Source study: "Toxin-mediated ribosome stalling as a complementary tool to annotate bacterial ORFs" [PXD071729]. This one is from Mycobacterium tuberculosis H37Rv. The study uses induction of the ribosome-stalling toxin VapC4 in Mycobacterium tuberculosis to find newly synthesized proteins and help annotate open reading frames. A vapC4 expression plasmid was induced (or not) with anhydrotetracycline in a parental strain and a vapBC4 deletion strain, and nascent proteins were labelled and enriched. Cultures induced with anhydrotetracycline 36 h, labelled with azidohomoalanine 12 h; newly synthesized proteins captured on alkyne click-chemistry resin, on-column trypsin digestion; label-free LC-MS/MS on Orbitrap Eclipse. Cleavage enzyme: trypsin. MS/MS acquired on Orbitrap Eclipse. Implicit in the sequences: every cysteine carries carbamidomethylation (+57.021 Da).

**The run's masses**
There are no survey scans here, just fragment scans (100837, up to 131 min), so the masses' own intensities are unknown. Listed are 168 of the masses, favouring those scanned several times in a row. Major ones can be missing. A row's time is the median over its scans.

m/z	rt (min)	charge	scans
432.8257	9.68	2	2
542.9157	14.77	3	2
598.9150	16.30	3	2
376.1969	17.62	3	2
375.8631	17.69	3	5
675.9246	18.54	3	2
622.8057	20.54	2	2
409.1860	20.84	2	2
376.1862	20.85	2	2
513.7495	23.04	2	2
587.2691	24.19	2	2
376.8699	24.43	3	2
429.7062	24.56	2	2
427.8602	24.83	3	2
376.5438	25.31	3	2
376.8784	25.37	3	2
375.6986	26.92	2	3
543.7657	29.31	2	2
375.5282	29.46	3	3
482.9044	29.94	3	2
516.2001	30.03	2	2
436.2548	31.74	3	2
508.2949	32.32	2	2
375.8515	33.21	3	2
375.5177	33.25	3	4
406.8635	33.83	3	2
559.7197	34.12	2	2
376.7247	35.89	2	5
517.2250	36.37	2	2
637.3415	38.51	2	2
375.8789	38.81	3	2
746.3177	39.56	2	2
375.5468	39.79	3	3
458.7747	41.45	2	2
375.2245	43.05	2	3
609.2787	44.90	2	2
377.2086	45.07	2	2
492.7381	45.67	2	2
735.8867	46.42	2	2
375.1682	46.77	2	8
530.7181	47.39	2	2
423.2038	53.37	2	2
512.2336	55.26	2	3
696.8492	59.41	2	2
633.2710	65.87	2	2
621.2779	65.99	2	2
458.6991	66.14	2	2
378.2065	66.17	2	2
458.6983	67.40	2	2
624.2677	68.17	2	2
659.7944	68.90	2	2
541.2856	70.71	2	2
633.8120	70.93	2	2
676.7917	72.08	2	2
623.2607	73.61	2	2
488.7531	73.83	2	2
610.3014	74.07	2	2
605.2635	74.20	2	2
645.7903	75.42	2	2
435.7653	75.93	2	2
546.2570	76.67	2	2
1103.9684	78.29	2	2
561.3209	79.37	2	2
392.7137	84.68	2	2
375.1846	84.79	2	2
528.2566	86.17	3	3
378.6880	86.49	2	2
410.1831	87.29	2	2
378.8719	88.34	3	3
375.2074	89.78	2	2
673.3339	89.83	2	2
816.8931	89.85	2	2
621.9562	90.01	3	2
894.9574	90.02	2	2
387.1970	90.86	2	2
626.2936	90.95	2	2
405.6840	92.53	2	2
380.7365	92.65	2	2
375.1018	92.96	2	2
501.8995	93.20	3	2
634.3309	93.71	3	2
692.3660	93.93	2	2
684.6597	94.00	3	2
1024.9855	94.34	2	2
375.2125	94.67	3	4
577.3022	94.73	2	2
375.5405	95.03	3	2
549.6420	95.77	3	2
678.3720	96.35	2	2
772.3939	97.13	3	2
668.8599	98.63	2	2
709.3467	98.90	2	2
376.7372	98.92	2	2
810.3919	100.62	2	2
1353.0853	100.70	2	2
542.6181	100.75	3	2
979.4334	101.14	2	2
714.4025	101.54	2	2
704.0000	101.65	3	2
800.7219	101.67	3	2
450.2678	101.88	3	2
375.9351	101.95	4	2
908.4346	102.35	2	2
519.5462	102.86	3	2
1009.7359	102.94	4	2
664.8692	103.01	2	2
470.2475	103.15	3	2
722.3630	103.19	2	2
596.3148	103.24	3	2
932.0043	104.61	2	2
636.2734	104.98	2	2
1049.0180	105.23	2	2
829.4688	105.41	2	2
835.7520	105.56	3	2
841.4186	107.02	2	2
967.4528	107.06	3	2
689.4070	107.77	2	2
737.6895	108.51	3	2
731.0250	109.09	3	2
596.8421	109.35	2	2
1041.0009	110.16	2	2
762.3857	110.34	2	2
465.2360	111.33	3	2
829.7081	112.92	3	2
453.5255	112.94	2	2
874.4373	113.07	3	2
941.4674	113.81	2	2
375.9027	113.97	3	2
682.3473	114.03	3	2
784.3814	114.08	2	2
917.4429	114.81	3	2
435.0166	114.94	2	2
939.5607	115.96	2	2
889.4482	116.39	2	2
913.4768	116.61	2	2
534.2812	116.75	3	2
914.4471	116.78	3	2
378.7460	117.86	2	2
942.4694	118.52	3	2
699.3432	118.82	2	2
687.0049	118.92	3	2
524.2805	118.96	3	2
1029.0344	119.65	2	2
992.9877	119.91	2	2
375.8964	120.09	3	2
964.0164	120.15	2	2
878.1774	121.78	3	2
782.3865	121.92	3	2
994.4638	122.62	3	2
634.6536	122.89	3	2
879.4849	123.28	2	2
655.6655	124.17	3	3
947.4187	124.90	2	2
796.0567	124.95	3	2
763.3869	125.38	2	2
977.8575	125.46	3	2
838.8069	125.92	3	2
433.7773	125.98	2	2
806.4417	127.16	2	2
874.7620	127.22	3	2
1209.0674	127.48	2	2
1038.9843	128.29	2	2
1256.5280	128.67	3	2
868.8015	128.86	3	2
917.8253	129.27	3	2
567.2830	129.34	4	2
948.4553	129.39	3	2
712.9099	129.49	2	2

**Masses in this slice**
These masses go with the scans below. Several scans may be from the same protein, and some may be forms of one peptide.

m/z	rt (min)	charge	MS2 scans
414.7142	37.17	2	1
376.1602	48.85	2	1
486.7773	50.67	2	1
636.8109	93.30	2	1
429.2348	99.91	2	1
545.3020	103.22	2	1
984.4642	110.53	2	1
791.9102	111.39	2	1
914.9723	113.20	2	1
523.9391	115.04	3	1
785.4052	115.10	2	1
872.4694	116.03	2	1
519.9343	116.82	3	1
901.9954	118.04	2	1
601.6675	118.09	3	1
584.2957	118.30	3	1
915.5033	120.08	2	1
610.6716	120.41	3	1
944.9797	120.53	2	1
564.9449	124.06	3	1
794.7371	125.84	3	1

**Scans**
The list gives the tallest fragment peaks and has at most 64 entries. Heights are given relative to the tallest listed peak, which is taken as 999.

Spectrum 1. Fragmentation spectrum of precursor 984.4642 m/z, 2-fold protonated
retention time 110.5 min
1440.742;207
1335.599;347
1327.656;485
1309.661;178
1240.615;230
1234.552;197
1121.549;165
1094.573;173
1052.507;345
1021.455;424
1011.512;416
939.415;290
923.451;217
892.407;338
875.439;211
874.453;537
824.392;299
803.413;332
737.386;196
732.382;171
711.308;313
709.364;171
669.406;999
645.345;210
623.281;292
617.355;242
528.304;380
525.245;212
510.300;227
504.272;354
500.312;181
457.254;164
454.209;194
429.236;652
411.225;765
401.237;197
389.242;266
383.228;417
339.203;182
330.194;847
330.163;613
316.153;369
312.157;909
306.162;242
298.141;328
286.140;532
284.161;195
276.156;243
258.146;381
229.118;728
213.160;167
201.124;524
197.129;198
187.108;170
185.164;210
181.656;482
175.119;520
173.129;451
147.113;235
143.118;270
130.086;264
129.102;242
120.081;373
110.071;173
What it could be: {"GLDVFTTNVESCPIEMR": "high, 99%"}
From: Methyltransferase domain-containing protein (Rv2423, P71925)
Ion assignments: b3 at 286.140, y1 at 175.119, y8 at 1021.455, a3 at 258.146, imm F at 120.081, y11 at 1335.599, y7 at 892.407, a2 at 143.118, y2 at 306.162, y5 at 645.345, y10 at 1234.552
Looks chimeric with: LDTVVISTQHAADIDLEK, charge 2, m/z 984.52; its peaks: y1 at 147.113, b2 at 229.118, y2 at 276.156, y3 at 389.242, b4 at 429.236, y4 at 504.272, b5 at 528.304, y5 at 617.355, y6 at 732.382, y7 at 803.413, y8 at 874.453, y9 at 1011.512, y11 at 1240.615, y12 at 1327.656, y13 at 1440.742

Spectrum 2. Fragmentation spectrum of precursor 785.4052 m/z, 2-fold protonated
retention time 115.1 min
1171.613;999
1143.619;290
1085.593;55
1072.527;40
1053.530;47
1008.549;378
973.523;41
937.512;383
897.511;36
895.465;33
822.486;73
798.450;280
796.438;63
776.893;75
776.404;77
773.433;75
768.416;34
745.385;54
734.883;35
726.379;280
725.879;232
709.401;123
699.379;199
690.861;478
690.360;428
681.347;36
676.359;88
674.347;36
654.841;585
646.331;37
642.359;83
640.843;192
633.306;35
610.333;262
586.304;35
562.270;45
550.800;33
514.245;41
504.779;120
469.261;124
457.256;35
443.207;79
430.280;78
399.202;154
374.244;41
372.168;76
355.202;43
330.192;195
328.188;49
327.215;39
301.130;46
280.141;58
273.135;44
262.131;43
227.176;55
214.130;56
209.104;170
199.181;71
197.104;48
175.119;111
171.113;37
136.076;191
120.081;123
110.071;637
What it could be: {"GRIPADVIDAYHAAT": "high, 99%"}
From: Nucleoid-associated protein Lsr2 (lsr2, P9WIP7)
Ion assignments: b11 at 1171.613, imm H at 110.071, b12^2+ at 654.841, b13^2+ iso1 at 690.861, b13^2+ at 690.360, b9 at 937.512, b10 at 1008.549, a11 at 1143.619, b14^2+ iso1 at 726.379, b6 at 610.333, b14^2+ at 725.879, imm Y at 136.076, internal-HA at 209.104, y4 at 399.202, b9^2+ at 469.261, b7 at 709.401, b10^2+ at 504.779, internal-AYHA at 443.207, precursor-18^2+ at 776.404, internal-AYH at 372.168, precursor-17^2+ at 776.893, b8 at 822.486, internal-HAA at 280.141, b2 at 214.130, internal-DVI at 328.188, b2-17 at 197.104, internal-YH at 301.130, y5 at 562.270, internal-YH-28 at 273.135, b7^2+ at 355.202, b3 at 327.215, b12-17^2+ at 646.331, b13-18^2+ at 681.347, y6 at 633.306

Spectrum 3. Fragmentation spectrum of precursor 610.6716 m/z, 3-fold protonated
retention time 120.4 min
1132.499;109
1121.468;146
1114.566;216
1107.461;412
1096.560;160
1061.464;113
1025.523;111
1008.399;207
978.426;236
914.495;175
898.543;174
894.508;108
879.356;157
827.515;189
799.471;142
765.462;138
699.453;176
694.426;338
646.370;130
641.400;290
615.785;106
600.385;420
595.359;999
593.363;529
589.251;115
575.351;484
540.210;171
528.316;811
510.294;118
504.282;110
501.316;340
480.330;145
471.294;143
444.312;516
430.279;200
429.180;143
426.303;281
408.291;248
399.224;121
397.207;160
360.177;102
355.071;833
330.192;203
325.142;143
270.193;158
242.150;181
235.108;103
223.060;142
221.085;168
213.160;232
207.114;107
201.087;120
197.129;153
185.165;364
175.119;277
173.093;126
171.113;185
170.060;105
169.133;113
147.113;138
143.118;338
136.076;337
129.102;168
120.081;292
What it could be: {"GLAYVLVAEDGTLGGPVAK": "high, 99%"}
From: Aspartate--tRNA(Asp/Asn) ligase (aspS, P9WFW3)
Ion assignments: y6 at 528.316, a2 at 143.118, imm Y at 136.076, y7 at 641.400, y12 at 1114.566, b2 at 171.113, b3 at 242.150, y10 at 914.495, y1-18 at 129.102, y12-18 at 1096.560, y5 at 471.294, y9 at 799.471, y1 at 147.113, y11-18 at 1025.523, b5 at 504.282
Looks chimeric with: SAGELDAM[+15.9949]AAAGAVVAAALR, charge 3, m/z 610.98; its peaks: y1 at 175.119, y4 at 430.279, y5 at 501.316, y6 at 600.385, y7 at 699.453, y9 at 827.515, y10 at 898.543, b12 at 1061.464, b13 at 1132.499

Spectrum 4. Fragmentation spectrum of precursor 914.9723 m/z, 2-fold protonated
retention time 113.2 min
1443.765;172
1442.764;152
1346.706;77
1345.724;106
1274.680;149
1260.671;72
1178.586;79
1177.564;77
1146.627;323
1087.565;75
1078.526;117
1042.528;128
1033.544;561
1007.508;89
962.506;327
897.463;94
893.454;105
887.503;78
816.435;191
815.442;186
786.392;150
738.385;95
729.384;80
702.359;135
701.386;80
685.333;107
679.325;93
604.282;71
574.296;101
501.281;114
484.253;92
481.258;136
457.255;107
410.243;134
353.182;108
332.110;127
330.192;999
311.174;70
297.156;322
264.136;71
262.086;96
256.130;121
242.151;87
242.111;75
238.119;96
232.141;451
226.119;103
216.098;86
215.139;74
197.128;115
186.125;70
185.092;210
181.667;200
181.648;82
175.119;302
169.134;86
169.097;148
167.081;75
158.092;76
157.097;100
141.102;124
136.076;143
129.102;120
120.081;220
What it could be: {"MAPSPAQLAFLQQVDGR": "high, 99%"}
From: Uncharacterized protein Rv2067c (Rv2067c, P9WLL9) (or a close relative)
Ion assignments: y9 at 1033.544, y2 at 232.141, y8 at 962.506, y10 at 1146.627, internal-PAQ at 297.156, y1 at 175.119, imm F at 120.081, y7 at 815.442, y11 at 1274.680, y6 at 702.359, internal-PAQL at 410.243, internal-APS at 256.130, internal-APSP at 353.182, y6-17 at 685.333, y12 at 1345.724, y5 at 574.296, internal-APS-18 at 238.119, y1-17 at 158.092

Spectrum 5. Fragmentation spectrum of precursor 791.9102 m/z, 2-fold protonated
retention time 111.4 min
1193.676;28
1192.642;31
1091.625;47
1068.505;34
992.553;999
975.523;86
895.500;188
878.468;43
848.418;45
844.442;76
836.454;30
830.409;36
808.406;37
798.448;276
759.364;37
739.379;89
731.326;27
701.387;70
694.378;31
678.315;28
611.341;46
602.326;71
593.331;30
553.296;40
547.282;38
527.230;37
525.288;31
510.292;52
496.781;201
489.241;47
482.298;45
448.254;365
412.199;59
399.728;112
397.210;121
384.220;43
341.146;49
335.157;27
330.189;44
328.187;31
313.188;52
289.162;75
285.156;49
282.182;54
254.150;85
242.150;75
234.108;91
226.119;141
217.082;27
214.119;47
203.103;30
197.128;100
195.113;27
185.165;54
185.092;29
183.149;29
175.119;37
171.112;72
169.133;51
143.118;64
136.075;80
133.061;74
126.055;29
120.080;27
What it could be: {"LVDPQWPLADLTTN": "fairly high, 90%"}
From: Probable reductase (Rv1869c, P95146)
Ion assignments: y2 at 234.108, b6 at 739.379, y8 at 844.442, y1 at 133.061, a2 at 185.165, b5 at 553.296, b3 at 328.187, y2-17 at 217.082, y3 at 335.157
Looks chimeric with: VAAAAYETAYGLTVPPPVIAENR, charge 3, m/z 791.76; its peaks: b2 at 171.112, y1 at 175.119, b3 at 242.150, y2 at 289.162, b4 at 313.188, y4 at 489.241, y5 at 602.326, y7 at 798.448, b9 at 848.418, y8 at 895.500, y9 at 992.553, b11 at 1068.505, y10 at 1091.625

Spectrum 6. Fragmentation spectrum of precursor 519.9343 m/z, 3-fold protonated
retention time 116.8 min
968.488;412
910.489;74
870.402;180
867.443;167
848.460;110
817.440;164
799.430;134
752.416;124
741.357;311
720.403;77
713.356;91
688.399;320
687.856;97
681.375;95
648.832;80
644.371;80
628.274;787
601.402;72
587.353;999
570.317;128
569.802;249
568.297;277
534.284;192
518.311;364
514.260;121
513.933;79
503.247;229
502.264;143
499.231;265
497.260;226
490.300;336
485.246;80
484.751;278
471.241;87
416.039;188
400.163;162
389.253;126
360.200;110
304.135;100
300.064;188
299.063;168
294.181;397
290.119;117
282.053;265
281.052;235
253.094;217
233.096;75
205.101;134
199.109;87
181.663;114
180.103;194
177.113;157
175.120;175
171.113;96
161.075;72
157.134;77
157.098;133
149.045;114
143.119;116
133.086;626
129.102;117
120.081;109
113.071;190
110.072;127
What it could be: {"HDFVEIETPTITR": "high, 99%"}
From: Aspartate--tRNA(Asp/Asn) ligase (aspS, P9WFW3)
Ion assignments: y5 at 587.353, b5 at 628.274, y5^2+ at 294.181, y4 at 490.300, y6 at 688.399, b6 at 741.357, b4 at 499.231, b2 at 253.094, b7 at 870.402, y1 at 175.120, y7 at 817.440, b3 at 400.163, y7-18 at 799.430, imm H at 110.072, y3 at 389.253, precursor-17^3+ at 514.260, imm F at 120.081, internal-TP-28 at 171.113, internal-TP at 199.109, precursor-18^3+ at 513.933

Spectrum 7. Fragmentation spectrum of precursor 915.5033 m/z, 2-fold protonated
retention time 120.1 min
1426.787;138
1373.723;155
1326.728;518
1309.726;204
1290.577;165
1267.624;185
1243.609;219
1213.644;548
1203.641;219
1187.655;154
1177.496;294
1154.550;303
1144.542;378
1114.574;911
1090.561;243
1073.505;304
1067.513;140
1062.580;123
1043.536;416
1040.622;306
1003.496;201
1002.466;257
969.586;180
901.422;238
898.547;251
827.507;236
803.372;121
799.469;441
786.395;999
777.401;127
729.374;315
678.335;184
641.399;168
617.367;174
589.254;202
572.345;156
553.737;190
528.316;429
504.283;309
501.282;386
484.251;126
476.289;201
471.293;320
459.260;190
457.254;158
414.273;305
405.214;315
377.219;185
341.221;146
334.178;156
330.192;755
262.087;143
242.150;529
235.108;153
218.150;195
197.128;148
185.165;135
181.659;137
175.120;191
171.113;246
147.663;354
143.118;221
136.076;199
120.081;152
Same neutral mass as scan 3, in a different charge state and at about the same time. Recurring here: that scan's b2, b3, b5, y5, y6, y7, y9 and y12.
What it could be: {"GLAYVLVAEDGTLGGPVAK": "high, 99%"}
From: Aspartate--tRNA(Asp/Asn) ligase (aspS, P9WFW3)
Ion assignments: y12 at 1114.574, y13 at 1213.644, b3 at 242.150, y14 at 1326.728, y9 at 799.469, y6 at 528.316, y11 at 1043.536, y5 at 471.293, b4 at 405.214, b5 at 504.283, y4 at 414.273, b2 at 171.113, a2 at 143.118, a5 at 476.289, imm Y at 136.076, y2 at 218.150, a4 at 377.219, b6 at 617.367, y7 at 641.399, internal-AYV at 334.178
Looks chimeric with: NM[+15.9949]ITGAAQMDGAILVVAATDGPMPQTR, charge 3, m/z 915.78; its peaks: y1 at 175.120, b2 at 262.087, y4 at 501.282, y6 at 729.374, y7 at 786.395, b8 at 803.372, y8 at 901.422, y9 at 1002.466, y10 at 1073.505, y11 at 1144.542, b12 at 1177.496, y12 at 1243.609, b13 at 1290.577

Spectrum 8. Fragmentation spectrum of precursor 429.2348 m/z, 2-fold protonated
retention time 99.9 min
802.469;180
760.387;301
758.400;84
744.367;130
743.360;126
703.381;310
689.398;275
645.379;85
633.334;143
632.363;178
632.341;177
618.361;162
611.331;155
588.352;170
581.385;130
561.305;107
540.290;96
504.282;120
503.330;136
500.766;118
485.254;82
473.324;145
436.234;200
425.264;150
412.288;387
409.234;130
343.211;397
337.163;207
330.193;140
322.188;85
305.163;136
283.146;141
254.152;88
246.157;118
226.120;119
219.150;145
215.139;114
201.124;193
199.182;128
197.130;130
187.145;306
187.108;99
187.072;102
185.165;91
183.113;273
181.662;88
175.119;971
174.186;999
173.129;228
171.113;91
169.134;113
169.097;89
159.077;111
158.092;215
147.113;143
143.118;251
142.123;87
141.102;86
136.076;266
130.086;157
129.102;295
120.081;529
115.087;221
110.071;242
What it could be: {"VFADLHR": "high, 98%"}
From: Probable reductase (Rv1869c, P95146)
Ion assignments: y1 at 175.119, imm F at 120.081, imm H at 110.071, y1-17 at 158.092, y5 at 611.331, y3 at 425.264, a2 at 219.150, y4 at 540.290, y6 at 758.400

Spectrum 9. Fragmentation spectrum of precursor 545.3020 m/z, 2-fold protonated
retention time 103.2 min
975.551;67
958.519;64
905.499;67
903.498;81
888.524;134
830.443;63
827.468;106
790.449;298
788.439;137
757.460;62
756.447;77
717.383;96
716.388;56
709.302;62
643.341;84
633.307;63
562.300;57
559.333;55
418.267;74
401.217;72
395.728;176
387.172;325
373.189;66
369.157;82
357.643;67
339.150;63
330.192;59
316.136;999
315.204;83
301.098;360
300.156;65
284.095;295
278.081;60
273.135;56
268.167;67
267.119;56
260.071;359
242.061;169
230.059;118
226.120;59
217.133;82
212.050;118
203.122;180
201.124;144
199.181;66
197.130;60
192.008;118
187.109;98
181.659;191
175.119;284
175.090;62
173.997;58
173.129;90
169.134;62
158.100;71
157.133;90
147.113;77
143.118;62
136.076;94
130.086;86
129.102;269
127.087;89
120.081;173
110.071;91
What it could be: unidentified

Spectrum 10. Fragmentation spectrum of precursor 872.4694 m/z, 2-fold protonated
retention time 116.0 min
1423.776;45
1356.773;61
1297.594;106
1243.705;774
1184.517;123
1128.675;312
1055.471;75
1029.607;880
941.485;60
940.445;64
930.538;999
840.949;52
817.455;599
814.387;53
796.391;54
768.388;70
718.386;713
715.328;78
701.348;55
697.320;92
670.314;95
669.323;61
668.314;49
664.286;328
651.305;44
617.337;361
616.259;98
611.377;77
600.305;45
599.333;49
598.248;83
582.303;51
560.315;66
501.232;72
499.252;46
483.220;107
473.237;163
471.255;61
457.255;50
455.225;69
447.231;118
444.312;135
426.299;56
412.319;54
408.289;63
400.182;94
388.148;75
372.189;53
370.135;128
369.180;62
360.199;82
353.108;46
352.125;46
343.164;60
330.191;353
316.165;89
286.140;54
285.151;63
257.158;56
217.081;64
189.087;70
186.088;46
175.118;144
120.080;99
What it could be: {"SEGGGIDVVLVTGLSGAGR": "high, 99%"}
From: Nucleotide-binding protein Rv1421 (Rv1421, P9WFQ3)
Ion assignments: y10 at 930.538, y11 at 1029.607, y13 at 1243.705, y8 at 718.386, y9 at 817.455, y7 at 617.337, y12 at 1128.675, a6 at 473.237, y1 at 175.118, b5-18 at 370.135, y5 at 447.231, b6-18 at 483.220, b7 at 616.259, b8-18 at 697.320, b7-18 at 598.248, y4 at 360.199, b8 at 715.328, b5 at 388.148, b6 at 501.232, a2 at 189.087, y6 at 560.315, b2 at 217.081, internal-GGID at 343.164, b9-18 at 796.391, internal-GID at 286.140, b9 at 814.387, y10-17^2+ at 457.255, internal-GAG at 186.088, y7-17 at 600.305

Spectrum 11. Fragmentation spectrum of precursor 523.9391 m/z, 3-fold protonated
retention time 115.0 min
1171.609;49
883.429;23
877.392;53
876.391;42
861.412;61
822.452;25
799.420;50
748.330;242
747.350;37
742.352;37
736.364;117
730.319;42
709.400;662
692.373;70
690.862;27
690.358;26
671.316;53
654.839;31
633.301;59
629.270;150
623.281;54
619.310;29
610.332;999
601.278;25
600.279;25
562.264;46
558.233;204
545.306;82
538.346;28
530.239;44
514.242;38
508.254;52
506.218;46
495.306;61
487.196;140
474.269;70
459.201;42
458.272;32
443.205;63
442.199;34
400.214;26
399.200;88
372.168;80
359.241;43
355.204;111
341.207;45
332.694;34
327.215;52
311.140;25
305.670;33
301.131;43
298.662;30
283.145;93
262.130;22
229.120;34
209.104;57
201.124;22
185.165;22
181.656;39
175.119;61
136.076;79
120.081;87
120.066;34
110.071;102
Same neutral mass as scan 2, in a different charge state and at about the same time. Recurring here: that scan's b7, b7^2+, b11, b12^2+, b13^2+, y4, y5 and y6.
What it could be: {"GRIPADVIDAYHAAT": "high, 99%"}
From: Nucleoid-associated protein Lsr2 (lsr2, P9WIP7)
Ion assignments: b6 at 610.332, b7 at 709.400, y7 at 748.330, internal-DAYH at 487.196, b7^2+ at 355.204, imm H at 110.071, y4 at 399.200, internal-AYH at 372.168, imm Y at 136.076, b7-17 at 692.373, internal-AYHA at 443.205, y8 at 861.412, b5 at 495.306, y6 at 633.301, internal-HA at 209.104, b3 at 327.215, b11 at 1171.609, y5 at 562.264, internal-YH at 301.131, y7-18 at 730.319, y1 at 120.066, internal-ID at 229.120, b6^2+ at 305.670, b12^2+ at 654.839, b13^2+ iso1 at 690.862, b13^2+ at 690.358, internal-ID-28 at 201.124
Looks chimeric with: RVTTCEEFADALR, charge 3, m/z 523.26; its peaks: y1 at 175.119, y3 at 359.241, b4 at 458.272, y4 at 474.269, y5 at 545.306, b6 at 747.350, b7 at 876.391

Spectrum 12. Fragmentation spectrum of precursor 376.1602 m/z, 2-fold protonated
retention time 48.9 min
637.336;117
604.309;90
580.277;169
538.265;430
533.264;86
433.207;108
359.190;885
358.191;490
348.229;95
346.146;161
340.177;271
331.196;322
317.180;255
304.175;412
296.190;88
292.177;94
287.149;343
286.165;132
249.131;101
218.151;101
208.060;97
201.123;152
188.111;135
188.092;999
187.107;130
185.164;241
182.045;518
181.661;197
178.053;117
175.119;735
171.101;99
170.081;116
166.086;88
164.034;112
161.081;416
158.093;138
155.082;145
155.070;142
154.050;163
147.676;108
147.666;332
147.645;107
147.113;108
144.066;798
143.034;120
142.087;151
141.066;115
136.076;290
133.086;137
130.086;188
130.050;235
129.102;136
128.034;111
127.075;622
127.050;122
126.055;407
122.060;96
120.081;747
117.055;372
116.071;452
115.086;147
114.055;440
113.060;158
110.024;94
What it could be: unidentified

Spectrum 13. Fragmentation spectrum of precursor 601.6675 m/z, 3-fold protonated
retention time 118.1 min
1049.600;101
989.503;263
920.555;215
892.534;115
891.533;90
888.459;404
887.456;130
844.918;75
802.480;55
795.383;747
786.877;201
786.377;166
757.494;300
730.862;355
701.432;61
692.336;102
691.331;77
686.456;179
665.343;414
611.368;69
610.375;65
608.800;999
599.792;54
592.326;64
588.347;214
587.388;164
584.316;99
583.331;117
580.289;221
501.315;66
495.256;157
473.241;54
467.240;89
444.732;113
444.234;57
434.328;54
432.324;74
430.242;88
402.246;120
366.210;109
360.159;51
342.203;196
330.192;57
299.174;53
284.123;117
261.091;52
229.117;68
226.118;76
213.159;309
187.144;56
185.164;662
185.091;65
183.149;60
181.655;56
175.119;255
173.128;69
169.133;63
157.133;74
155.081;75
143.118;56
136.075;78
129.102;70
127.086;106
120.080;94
What it could be: {"ATADLIIDTSTLSVGGLR": "fairly high, 90%"}
From: Nucleotide-binding protein Rv1421 (Rv1421, P9WFQ3)
Ion assignments: y1 at 175.119, y6 at 588.347, y4 at 402.246, b3-18 at 226.118, b2-18 at 155.081, y5 at 501.315, y7 at 701.432, y8 at 802.480

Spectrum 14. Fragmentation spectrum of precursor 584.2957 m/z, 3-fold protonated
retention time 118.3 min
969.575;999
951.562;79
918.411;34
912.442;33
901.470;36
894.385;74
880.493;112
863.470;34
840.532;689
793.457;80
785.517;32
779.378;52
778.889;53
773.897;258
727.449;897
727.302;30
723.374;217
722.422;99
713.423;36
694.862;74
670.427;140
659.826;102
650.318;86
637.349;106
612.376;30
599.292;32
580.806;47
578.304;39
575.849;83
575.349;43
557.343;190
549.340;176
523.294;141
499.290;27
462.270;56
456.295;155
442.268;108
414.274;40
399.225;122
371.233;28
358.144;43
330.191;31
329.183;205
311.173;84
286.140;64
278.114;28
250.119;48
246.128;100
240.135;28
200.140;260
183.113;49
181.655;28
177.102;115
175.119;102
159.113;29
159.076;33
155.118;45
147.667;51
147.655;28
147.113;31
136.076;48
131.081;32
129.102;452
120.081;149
What it could be: {"GFTGDLDSVRNELATR": "fairly high, 90%"}
From: Nucleotide-binding protein Rv1421 (Rv1421, P9WFQ3)
Ion assignments: y14^2+ at 773.897, y13^2+ at 723.374, imm F at 120.081, y9^2+ at 523.294, a2 at 177.102, y11^2+ at 637.349, y1 at 175.119, y12^2+ at 694.862, y10^2+ at 580.806
Looks chimeric with: AKELGLTPLAR, charge 2, m/z 584.86; its peaks: b2 at 200.140, b3 at 329.183, b4 at 442.268, y4 at 456.295, b5 at 499.290, y5 at 557.343, b6 at 612.376, y6 at 670.427, b7 at 713.423, y7 at 727.449, y8 at 840.532, y9 at 969.575

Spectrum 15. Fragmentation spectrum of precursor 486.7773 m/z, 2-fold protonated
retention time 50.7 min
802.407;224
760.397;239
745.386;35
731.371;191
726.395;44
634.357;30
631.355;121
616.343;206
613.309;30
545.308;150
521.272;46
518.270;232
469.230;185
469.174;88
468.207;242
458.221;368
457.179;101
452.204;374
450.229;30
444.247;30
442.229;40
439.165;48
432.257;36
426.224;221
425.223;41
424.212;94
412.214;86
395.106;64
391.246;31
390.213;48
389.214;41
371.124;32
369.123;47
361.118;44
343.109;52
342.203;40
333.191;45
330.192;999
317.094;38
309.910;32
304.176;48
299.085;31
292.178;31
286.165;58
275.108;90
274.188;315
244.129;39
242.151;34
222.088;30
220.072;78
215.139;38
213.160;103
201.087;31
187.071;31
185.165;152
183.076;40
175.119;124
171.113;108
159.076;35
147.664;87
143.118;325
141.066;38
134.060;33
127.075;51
What it could be: {"VLEIGAGTGR": "high, 99%"}
From: Methyltransferase domain-containing protein (Rv2423, P71925)
Ion assignments: y8 at 760.397, y6 at 518.270, a2 at 185.165, y1 at 175.119, y7 at 631.355, b2 at 213.160, y4 at 390.213, y3 at 333.191, b3 at 342.203

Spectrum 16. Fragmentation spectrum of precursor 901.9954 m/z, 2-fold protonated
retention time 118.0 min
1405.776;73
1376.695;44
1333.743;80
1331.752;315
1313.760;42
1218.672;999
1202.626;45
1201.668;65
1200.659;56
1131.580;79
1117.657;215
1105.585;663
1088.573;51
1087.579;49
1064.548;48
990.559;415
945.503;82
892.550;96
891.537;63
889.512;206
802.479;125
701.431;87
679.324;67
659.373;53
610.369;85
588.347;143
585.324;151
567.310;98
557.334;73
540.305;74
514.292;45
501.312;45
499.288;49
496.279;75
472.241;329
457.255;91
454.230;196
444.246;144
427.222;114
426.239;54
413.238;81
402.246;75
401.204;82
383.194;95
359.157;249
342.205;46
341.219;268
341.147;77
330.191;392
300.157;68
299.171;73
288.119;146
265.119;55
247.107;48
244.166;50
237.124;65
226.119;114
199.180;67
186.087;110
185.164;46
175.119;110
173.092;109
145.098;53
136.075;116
Same neutral mass as scan 13, at another charge and at about the same time. Recurring here: scan 13's y1, y4, y5, y6, y7 and y8.
What it could be: {"ATADLIIDTSTLSVGGLR": "high, 99%"}
From: Nucleotide-binding protein Rv1421 (Rv1421, P9WFQ3)
Ion assignments: y12 at 1218.672, y11 at 1105.585, y10 at 990.559, b5 at 472.241, y13 at 1331.752, b4 at 359.157, y9 at 889.512, b5-18 at 454.230, b6 at 585.324, internal-TAD at 288.119, a5 at 444.246, y6 at 588.347, y8 at 802.479, b3-18 at 226.119, y1 at 175.119, b2 at 173.092, b6-18 at 567.310, y7 at 701.431, internal-TADL at 401.204, internal-ADLI at 413.238, b4-18 at 341.147, y4 at 402.246, internal-ADL at 300.157, y12-18 iso1 at 1201.668, y12-18 at 1200.659, a2 at 145.098, y11-18 iso1 at 1088.573, y11-18 at 1087.579, internal-DLI at 342.205, y5 at 501.312

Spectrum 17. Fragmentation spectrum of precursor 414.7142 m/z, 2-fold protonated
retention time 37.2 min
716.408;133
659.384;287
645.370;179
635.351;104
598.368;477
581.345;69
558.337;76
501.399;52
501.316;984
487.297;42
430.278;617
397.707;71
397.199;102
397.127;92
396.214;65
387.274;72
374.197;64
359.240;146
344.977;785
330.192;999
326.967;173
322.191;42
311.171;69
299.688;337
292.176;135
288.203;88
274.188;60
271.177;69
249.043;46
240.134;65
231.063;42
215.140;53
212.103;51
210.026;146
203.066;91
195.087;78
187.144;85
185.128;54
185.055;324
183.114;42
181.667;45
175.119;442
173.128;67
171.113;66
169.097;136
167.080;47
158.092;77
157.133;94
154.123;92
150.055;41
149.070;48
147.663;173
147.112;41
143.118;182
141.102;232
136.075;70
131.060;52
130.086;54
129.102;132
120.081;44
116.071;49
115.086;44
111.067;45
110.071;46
What it could be: {"DDPAAAIR": "high, 99%"}
From: Aspartate--tRNA(Asp/Asn) ligase (aspS, P9WFW3)
Ion assignments: y5 at 501.316, y4 at 430.278, y6 at 598.368, y1 at 175.119, y6^2+ at 299.688, y3 at 359.240, a2 at 203.066, y2 at 288.203, y1-17 at 158.092, internal-PAAA at 311.171, y2-17 at 271.177, y6-17 at 581.345, internal-PAA at 240.134, b2 at 231.063

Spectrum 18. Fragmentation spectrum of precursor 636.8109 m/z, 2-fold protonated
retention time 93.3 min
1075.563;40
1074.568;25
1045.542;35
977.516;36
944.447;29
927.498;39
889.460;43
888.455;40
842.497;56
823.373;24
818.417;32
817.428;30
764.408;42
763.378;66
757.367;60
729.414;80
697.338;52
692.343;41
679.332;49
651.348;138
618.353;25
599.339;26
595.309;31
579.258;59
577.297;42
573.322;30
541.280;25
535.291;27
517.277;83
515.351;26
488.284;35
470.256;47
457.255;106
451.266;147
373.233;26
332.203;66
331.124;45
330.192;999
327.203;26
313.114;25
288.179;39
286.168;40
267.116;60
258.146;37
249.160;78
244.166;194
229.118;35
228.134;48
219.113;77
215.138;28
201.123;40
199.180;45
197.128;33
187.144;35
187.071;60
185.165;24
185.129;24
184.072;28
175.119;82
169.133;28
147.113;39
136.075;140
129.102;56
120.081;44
What it could be: {"YMTIAIGCTGGK selected as M+1": "medium, 75%", "something else": "very low, 25%"}
From: Nucleotide-binding protein Rv1421 (Rv1421, P9WFQ3), if the peptide is right
Ion assignments: imm Y at 136.075, y8 at 763.378, a2 at 267.116, y6 at 579.258, y1-18 at 129.102, y7 at 692.343, y1 at 147.113, y10 at 977.516

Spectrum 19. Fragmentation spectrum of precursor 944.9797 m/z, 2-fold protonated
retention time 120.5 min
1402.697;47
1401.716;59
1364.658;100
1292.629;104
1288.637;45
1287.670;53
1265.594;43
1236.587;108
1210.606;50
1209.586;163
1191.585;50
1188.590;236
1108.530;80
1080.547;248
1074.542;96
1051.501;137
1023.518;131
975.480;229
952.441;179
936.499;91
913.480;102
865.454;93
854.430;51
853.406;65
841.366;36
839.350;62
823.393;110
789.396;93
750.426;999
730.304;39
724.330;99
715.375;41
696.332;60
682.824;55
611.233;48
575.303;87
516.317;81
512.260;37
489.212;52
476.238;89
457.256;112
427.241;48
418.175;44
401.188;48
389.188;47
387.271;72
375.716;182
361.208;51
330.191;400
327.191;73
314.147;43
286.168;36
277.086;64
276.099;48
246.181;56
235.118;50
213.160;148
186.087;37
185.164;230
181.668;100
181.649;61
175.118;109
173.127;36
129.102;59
What it could be: {"VLAGM[+15.9949]NVNVWDVVDDVK": "high, 99%"}
From: Probable reductase (Rv1869c, P95146)
Ion assignments: y10 at 1188.590, a2 at 185.164, y8 at 975.480, b2 at 213.160, y9 at 1074.542, y7 at 789.396, y4 at 476.238, y5 at 575.303, y1-18 at 129.102, y12 at 1401.716, y2 at 246.181, y11 at 1287.670, y3 at 361.208, internal-AGM[+15.9949] at 276.099, internal-LAGM[+15.9949] at 389.188, internal-GM[+15.9949]NV at 418.175
Looks chimeric with: VLSDGDHVEVGQQLM[+15.9949]EGSADPHEVLR, charge 3, m/z 945.12; its peaks: y1 at 175.118, y3 at 387.271, y4 at 516.317, b7 at 724.330, y6 at 750.426, b8 at 823.393, y7 at 865.454, b9 at 952.441, y9 at 1023.518, b10 at 1051.501, y10 at 1080.547, b11 at 1108.530, y11 at 1209.586, b12 at 1236.587

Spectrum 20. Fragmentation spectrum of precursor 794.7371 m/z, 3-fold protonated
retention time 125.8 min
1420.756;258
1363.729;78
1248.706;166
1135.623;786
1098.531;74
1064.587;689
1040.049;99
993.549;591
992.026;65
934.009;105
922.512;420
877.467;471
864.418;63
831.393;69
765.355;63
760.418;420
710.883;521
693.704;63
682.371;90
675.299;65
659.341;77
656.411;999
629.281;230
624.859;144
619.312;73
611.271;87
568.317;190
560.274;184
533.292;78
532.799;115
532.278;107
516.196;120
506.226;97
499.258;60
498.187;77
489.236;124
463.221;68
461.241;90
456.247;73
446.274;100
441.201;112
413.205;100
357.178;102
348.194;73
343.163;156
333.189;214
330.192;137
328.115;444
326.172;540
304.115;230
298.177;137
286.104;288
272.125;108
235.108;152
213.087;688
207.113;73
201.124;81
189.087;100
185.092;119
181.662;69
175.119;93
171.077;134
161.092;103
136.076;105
What it could be: {"TSDPDIYAVGDIAAAEHPLLGTR": "high, 99%"}
From: Probable reductase (Rv1869c, P95146)
Ion assignments: y6 at 656.411, y11 at 1135.623, y10 at 1064.587, internal-DP at 213.087, y9 at 993.549, internal-PDI at 326.172, y14^2+ at 710.883, y17^2+ at 877.467, internal-DPD at 328.115, y15^2+ at 760.418, y8 at 922.512, b3-18 at 286.104, y14 at 1420.756, b6 at 629.281, b3 at 304.115, y3 at 333.189, y11^2+ at 568.317, internal-PDIYA at 560.274, y12 at 1248.706, internal-AVGD at 343.163, internal-YA at 235.108, y12^2+ at 624.859, b2-18 at 171.077, internal-PDIY at 489.236, b5 at 516.196, internal-DP-28 at 185.092, y10^2+ at 532.799, internal-DPDI at 441.201, internal-VGD at 272.125, imm Y at 136.076, y18^2+ at 934.009, a2 at 161.092, internal-GDIA at 357.178, b2 at 189.087, y4 at 446.274, y20^2+ at 1040.049, y1 at 175.119, y13^2+ at 682.371, b6-18 at 611.271, y13 at 1363.729, b5-18 at 498.187, internal-PDIYAV at 659.341, internal-YA-28 at 207.113, internal-IYA at 348.194, internal-DIYA at 463.221, y20^3+ at 693.704

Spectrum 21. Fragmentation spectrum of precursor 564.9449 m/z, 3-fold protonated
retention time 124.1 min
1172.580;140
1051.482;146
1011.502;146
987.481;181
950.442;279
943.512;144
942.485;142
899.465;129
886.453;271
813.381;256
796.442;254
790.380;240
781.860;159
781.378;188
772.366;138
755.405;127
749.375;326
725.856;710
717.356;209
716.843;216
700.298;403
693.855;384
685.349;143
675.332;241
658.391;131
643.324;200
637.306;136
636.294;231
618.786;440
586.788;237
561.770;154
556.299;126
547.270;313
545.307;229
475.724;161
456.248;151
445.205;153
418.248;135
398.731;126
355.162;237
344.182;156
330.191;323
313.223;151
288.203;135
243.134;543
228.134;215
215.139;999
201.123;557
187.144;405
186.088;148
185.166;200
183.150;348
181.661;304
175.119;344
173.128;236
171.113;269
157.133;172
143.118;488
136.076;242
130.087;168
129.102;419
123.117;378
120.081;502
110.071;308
What it could be: {"LETLNATHLFM[+15.9949]ACR": "high, 99%"}
From: Uncharacterized protein Rv2067c (Rv2067c, P9WLL9)
Ion assignments: a2 at 215.139, y12^2+ at 725.856, b2 at 243.134, imm F at 120.081, y10^2+ at 618.786, y5 at 700.298, y12-64^2+ at 693.855, y1 at 175.119, imm H at 110.071, y7 at 950.442, y6 at 813.381, y11^2+ at 675.332, y13^2+ at 790.380, y10-64^2+ at 586.788, y5-64 at 636.294, y12-18^2+ at 716.843, y12-17^2+ at 717.356, y13-18^2+ at 781.378, y7^2+ at 475.724, y13-17^2+ at 781.860, b3 at 344.182, y9^2+ at 561.770, y8 at 1051.482

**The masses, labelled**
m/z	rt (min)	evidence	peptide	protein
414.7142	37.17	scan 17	DDPAAAIR	aspS
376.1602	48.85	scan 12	not assigned	-
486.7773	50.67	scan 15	VLEIGAGTGR	Methyltransferase domain-containing protein (P71925)
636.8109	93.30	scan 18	YMTIAIGCTGGK selected as M+1 (uncertain)	Rv1421, if the peptide is right
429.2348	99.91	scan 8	VFADLHR	Probable reductase (P95146)
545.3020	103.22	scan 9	not assigned	-
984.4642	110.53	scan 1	GLDVFTTNVESCPIEMR	Methyltransferase domain-containing protein (P71925)
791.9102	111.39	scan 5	LVDPQWPLADLTTN	Probable reductase (P95146)
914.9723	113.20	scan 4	MAPSPAQLAFLQQVDGR	Rv2067c (or a close relative)
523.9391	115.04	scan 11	GRIPADVIDAYHAAT	lsr2
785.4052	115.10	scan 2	GRIPADVIDAYHAAT	lsr2
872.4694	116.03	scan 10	SEGGGIDVVLVTGLSGAGR	Rv1421
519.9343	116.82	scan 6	HDFVEIETPTITR	aspS
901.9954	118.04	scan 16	ATADLIIDTSTLSVGGLR	Rv1421
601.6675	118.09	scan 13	ATADLIIDTSTLSVGGLR	Rv1421
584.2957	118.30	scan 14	GFTGDLDSVRNELATR	Rv1421
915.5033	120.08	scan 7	GLAYVLVAEDGTLGGPVAK	aspS
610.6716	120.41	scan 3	GLAYVLVAEDGTLGGPVAK	aspS
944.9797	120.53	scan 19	VLAGM[+15.9949]NVNVWDVVDDVK	Probable reductase (P95146)
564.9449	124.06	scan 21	LETLNATHLFM[+15.9949]ACR	Rv2067c
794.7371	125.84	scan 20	TSDPDIYAVGDIAAAEHPLLGTR	Probable reductase (P95146)

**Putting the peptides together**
- Scans 1 and 15: 2 peptides of Methyltransferase domain-containing protein (Rv2423, P71925). These scans cover residues 150-159 and 324-340 of its 348 residues.
- Scans 3, 6, 7 and 17: 3 peptides of Aspartate--tRNA(Asp/Asn) ligase (aspS, P9WFW3). These scans cover residues 134-141, 157-169 and 344-362 of its 594 residues.
- Scans 4 and 21: 2 peptides of Uncharacterized protein Rv2067c (Rv2067c, P9WLL9). These scans cover residues 287-300 and 342-358 of its 407 residues. 1 of the peptides could also come from a close relative.
- Scans 5, 8, 19 and 20: 4 peptides of Probable reductase (Rv1869c, P95146). These scans cover residues 193-199, 270-292, 368-384 and 398-411 of its 411 residues.
- Scans 10, 13, 14 and 16: 3 peptides of Nucleotide-binding protein Rv1421 (Rv1421, P9WFQ3). These scans cover residues 12-30, 80-95 and 146-163 of its 301 residues. Scan 18 may belong here too.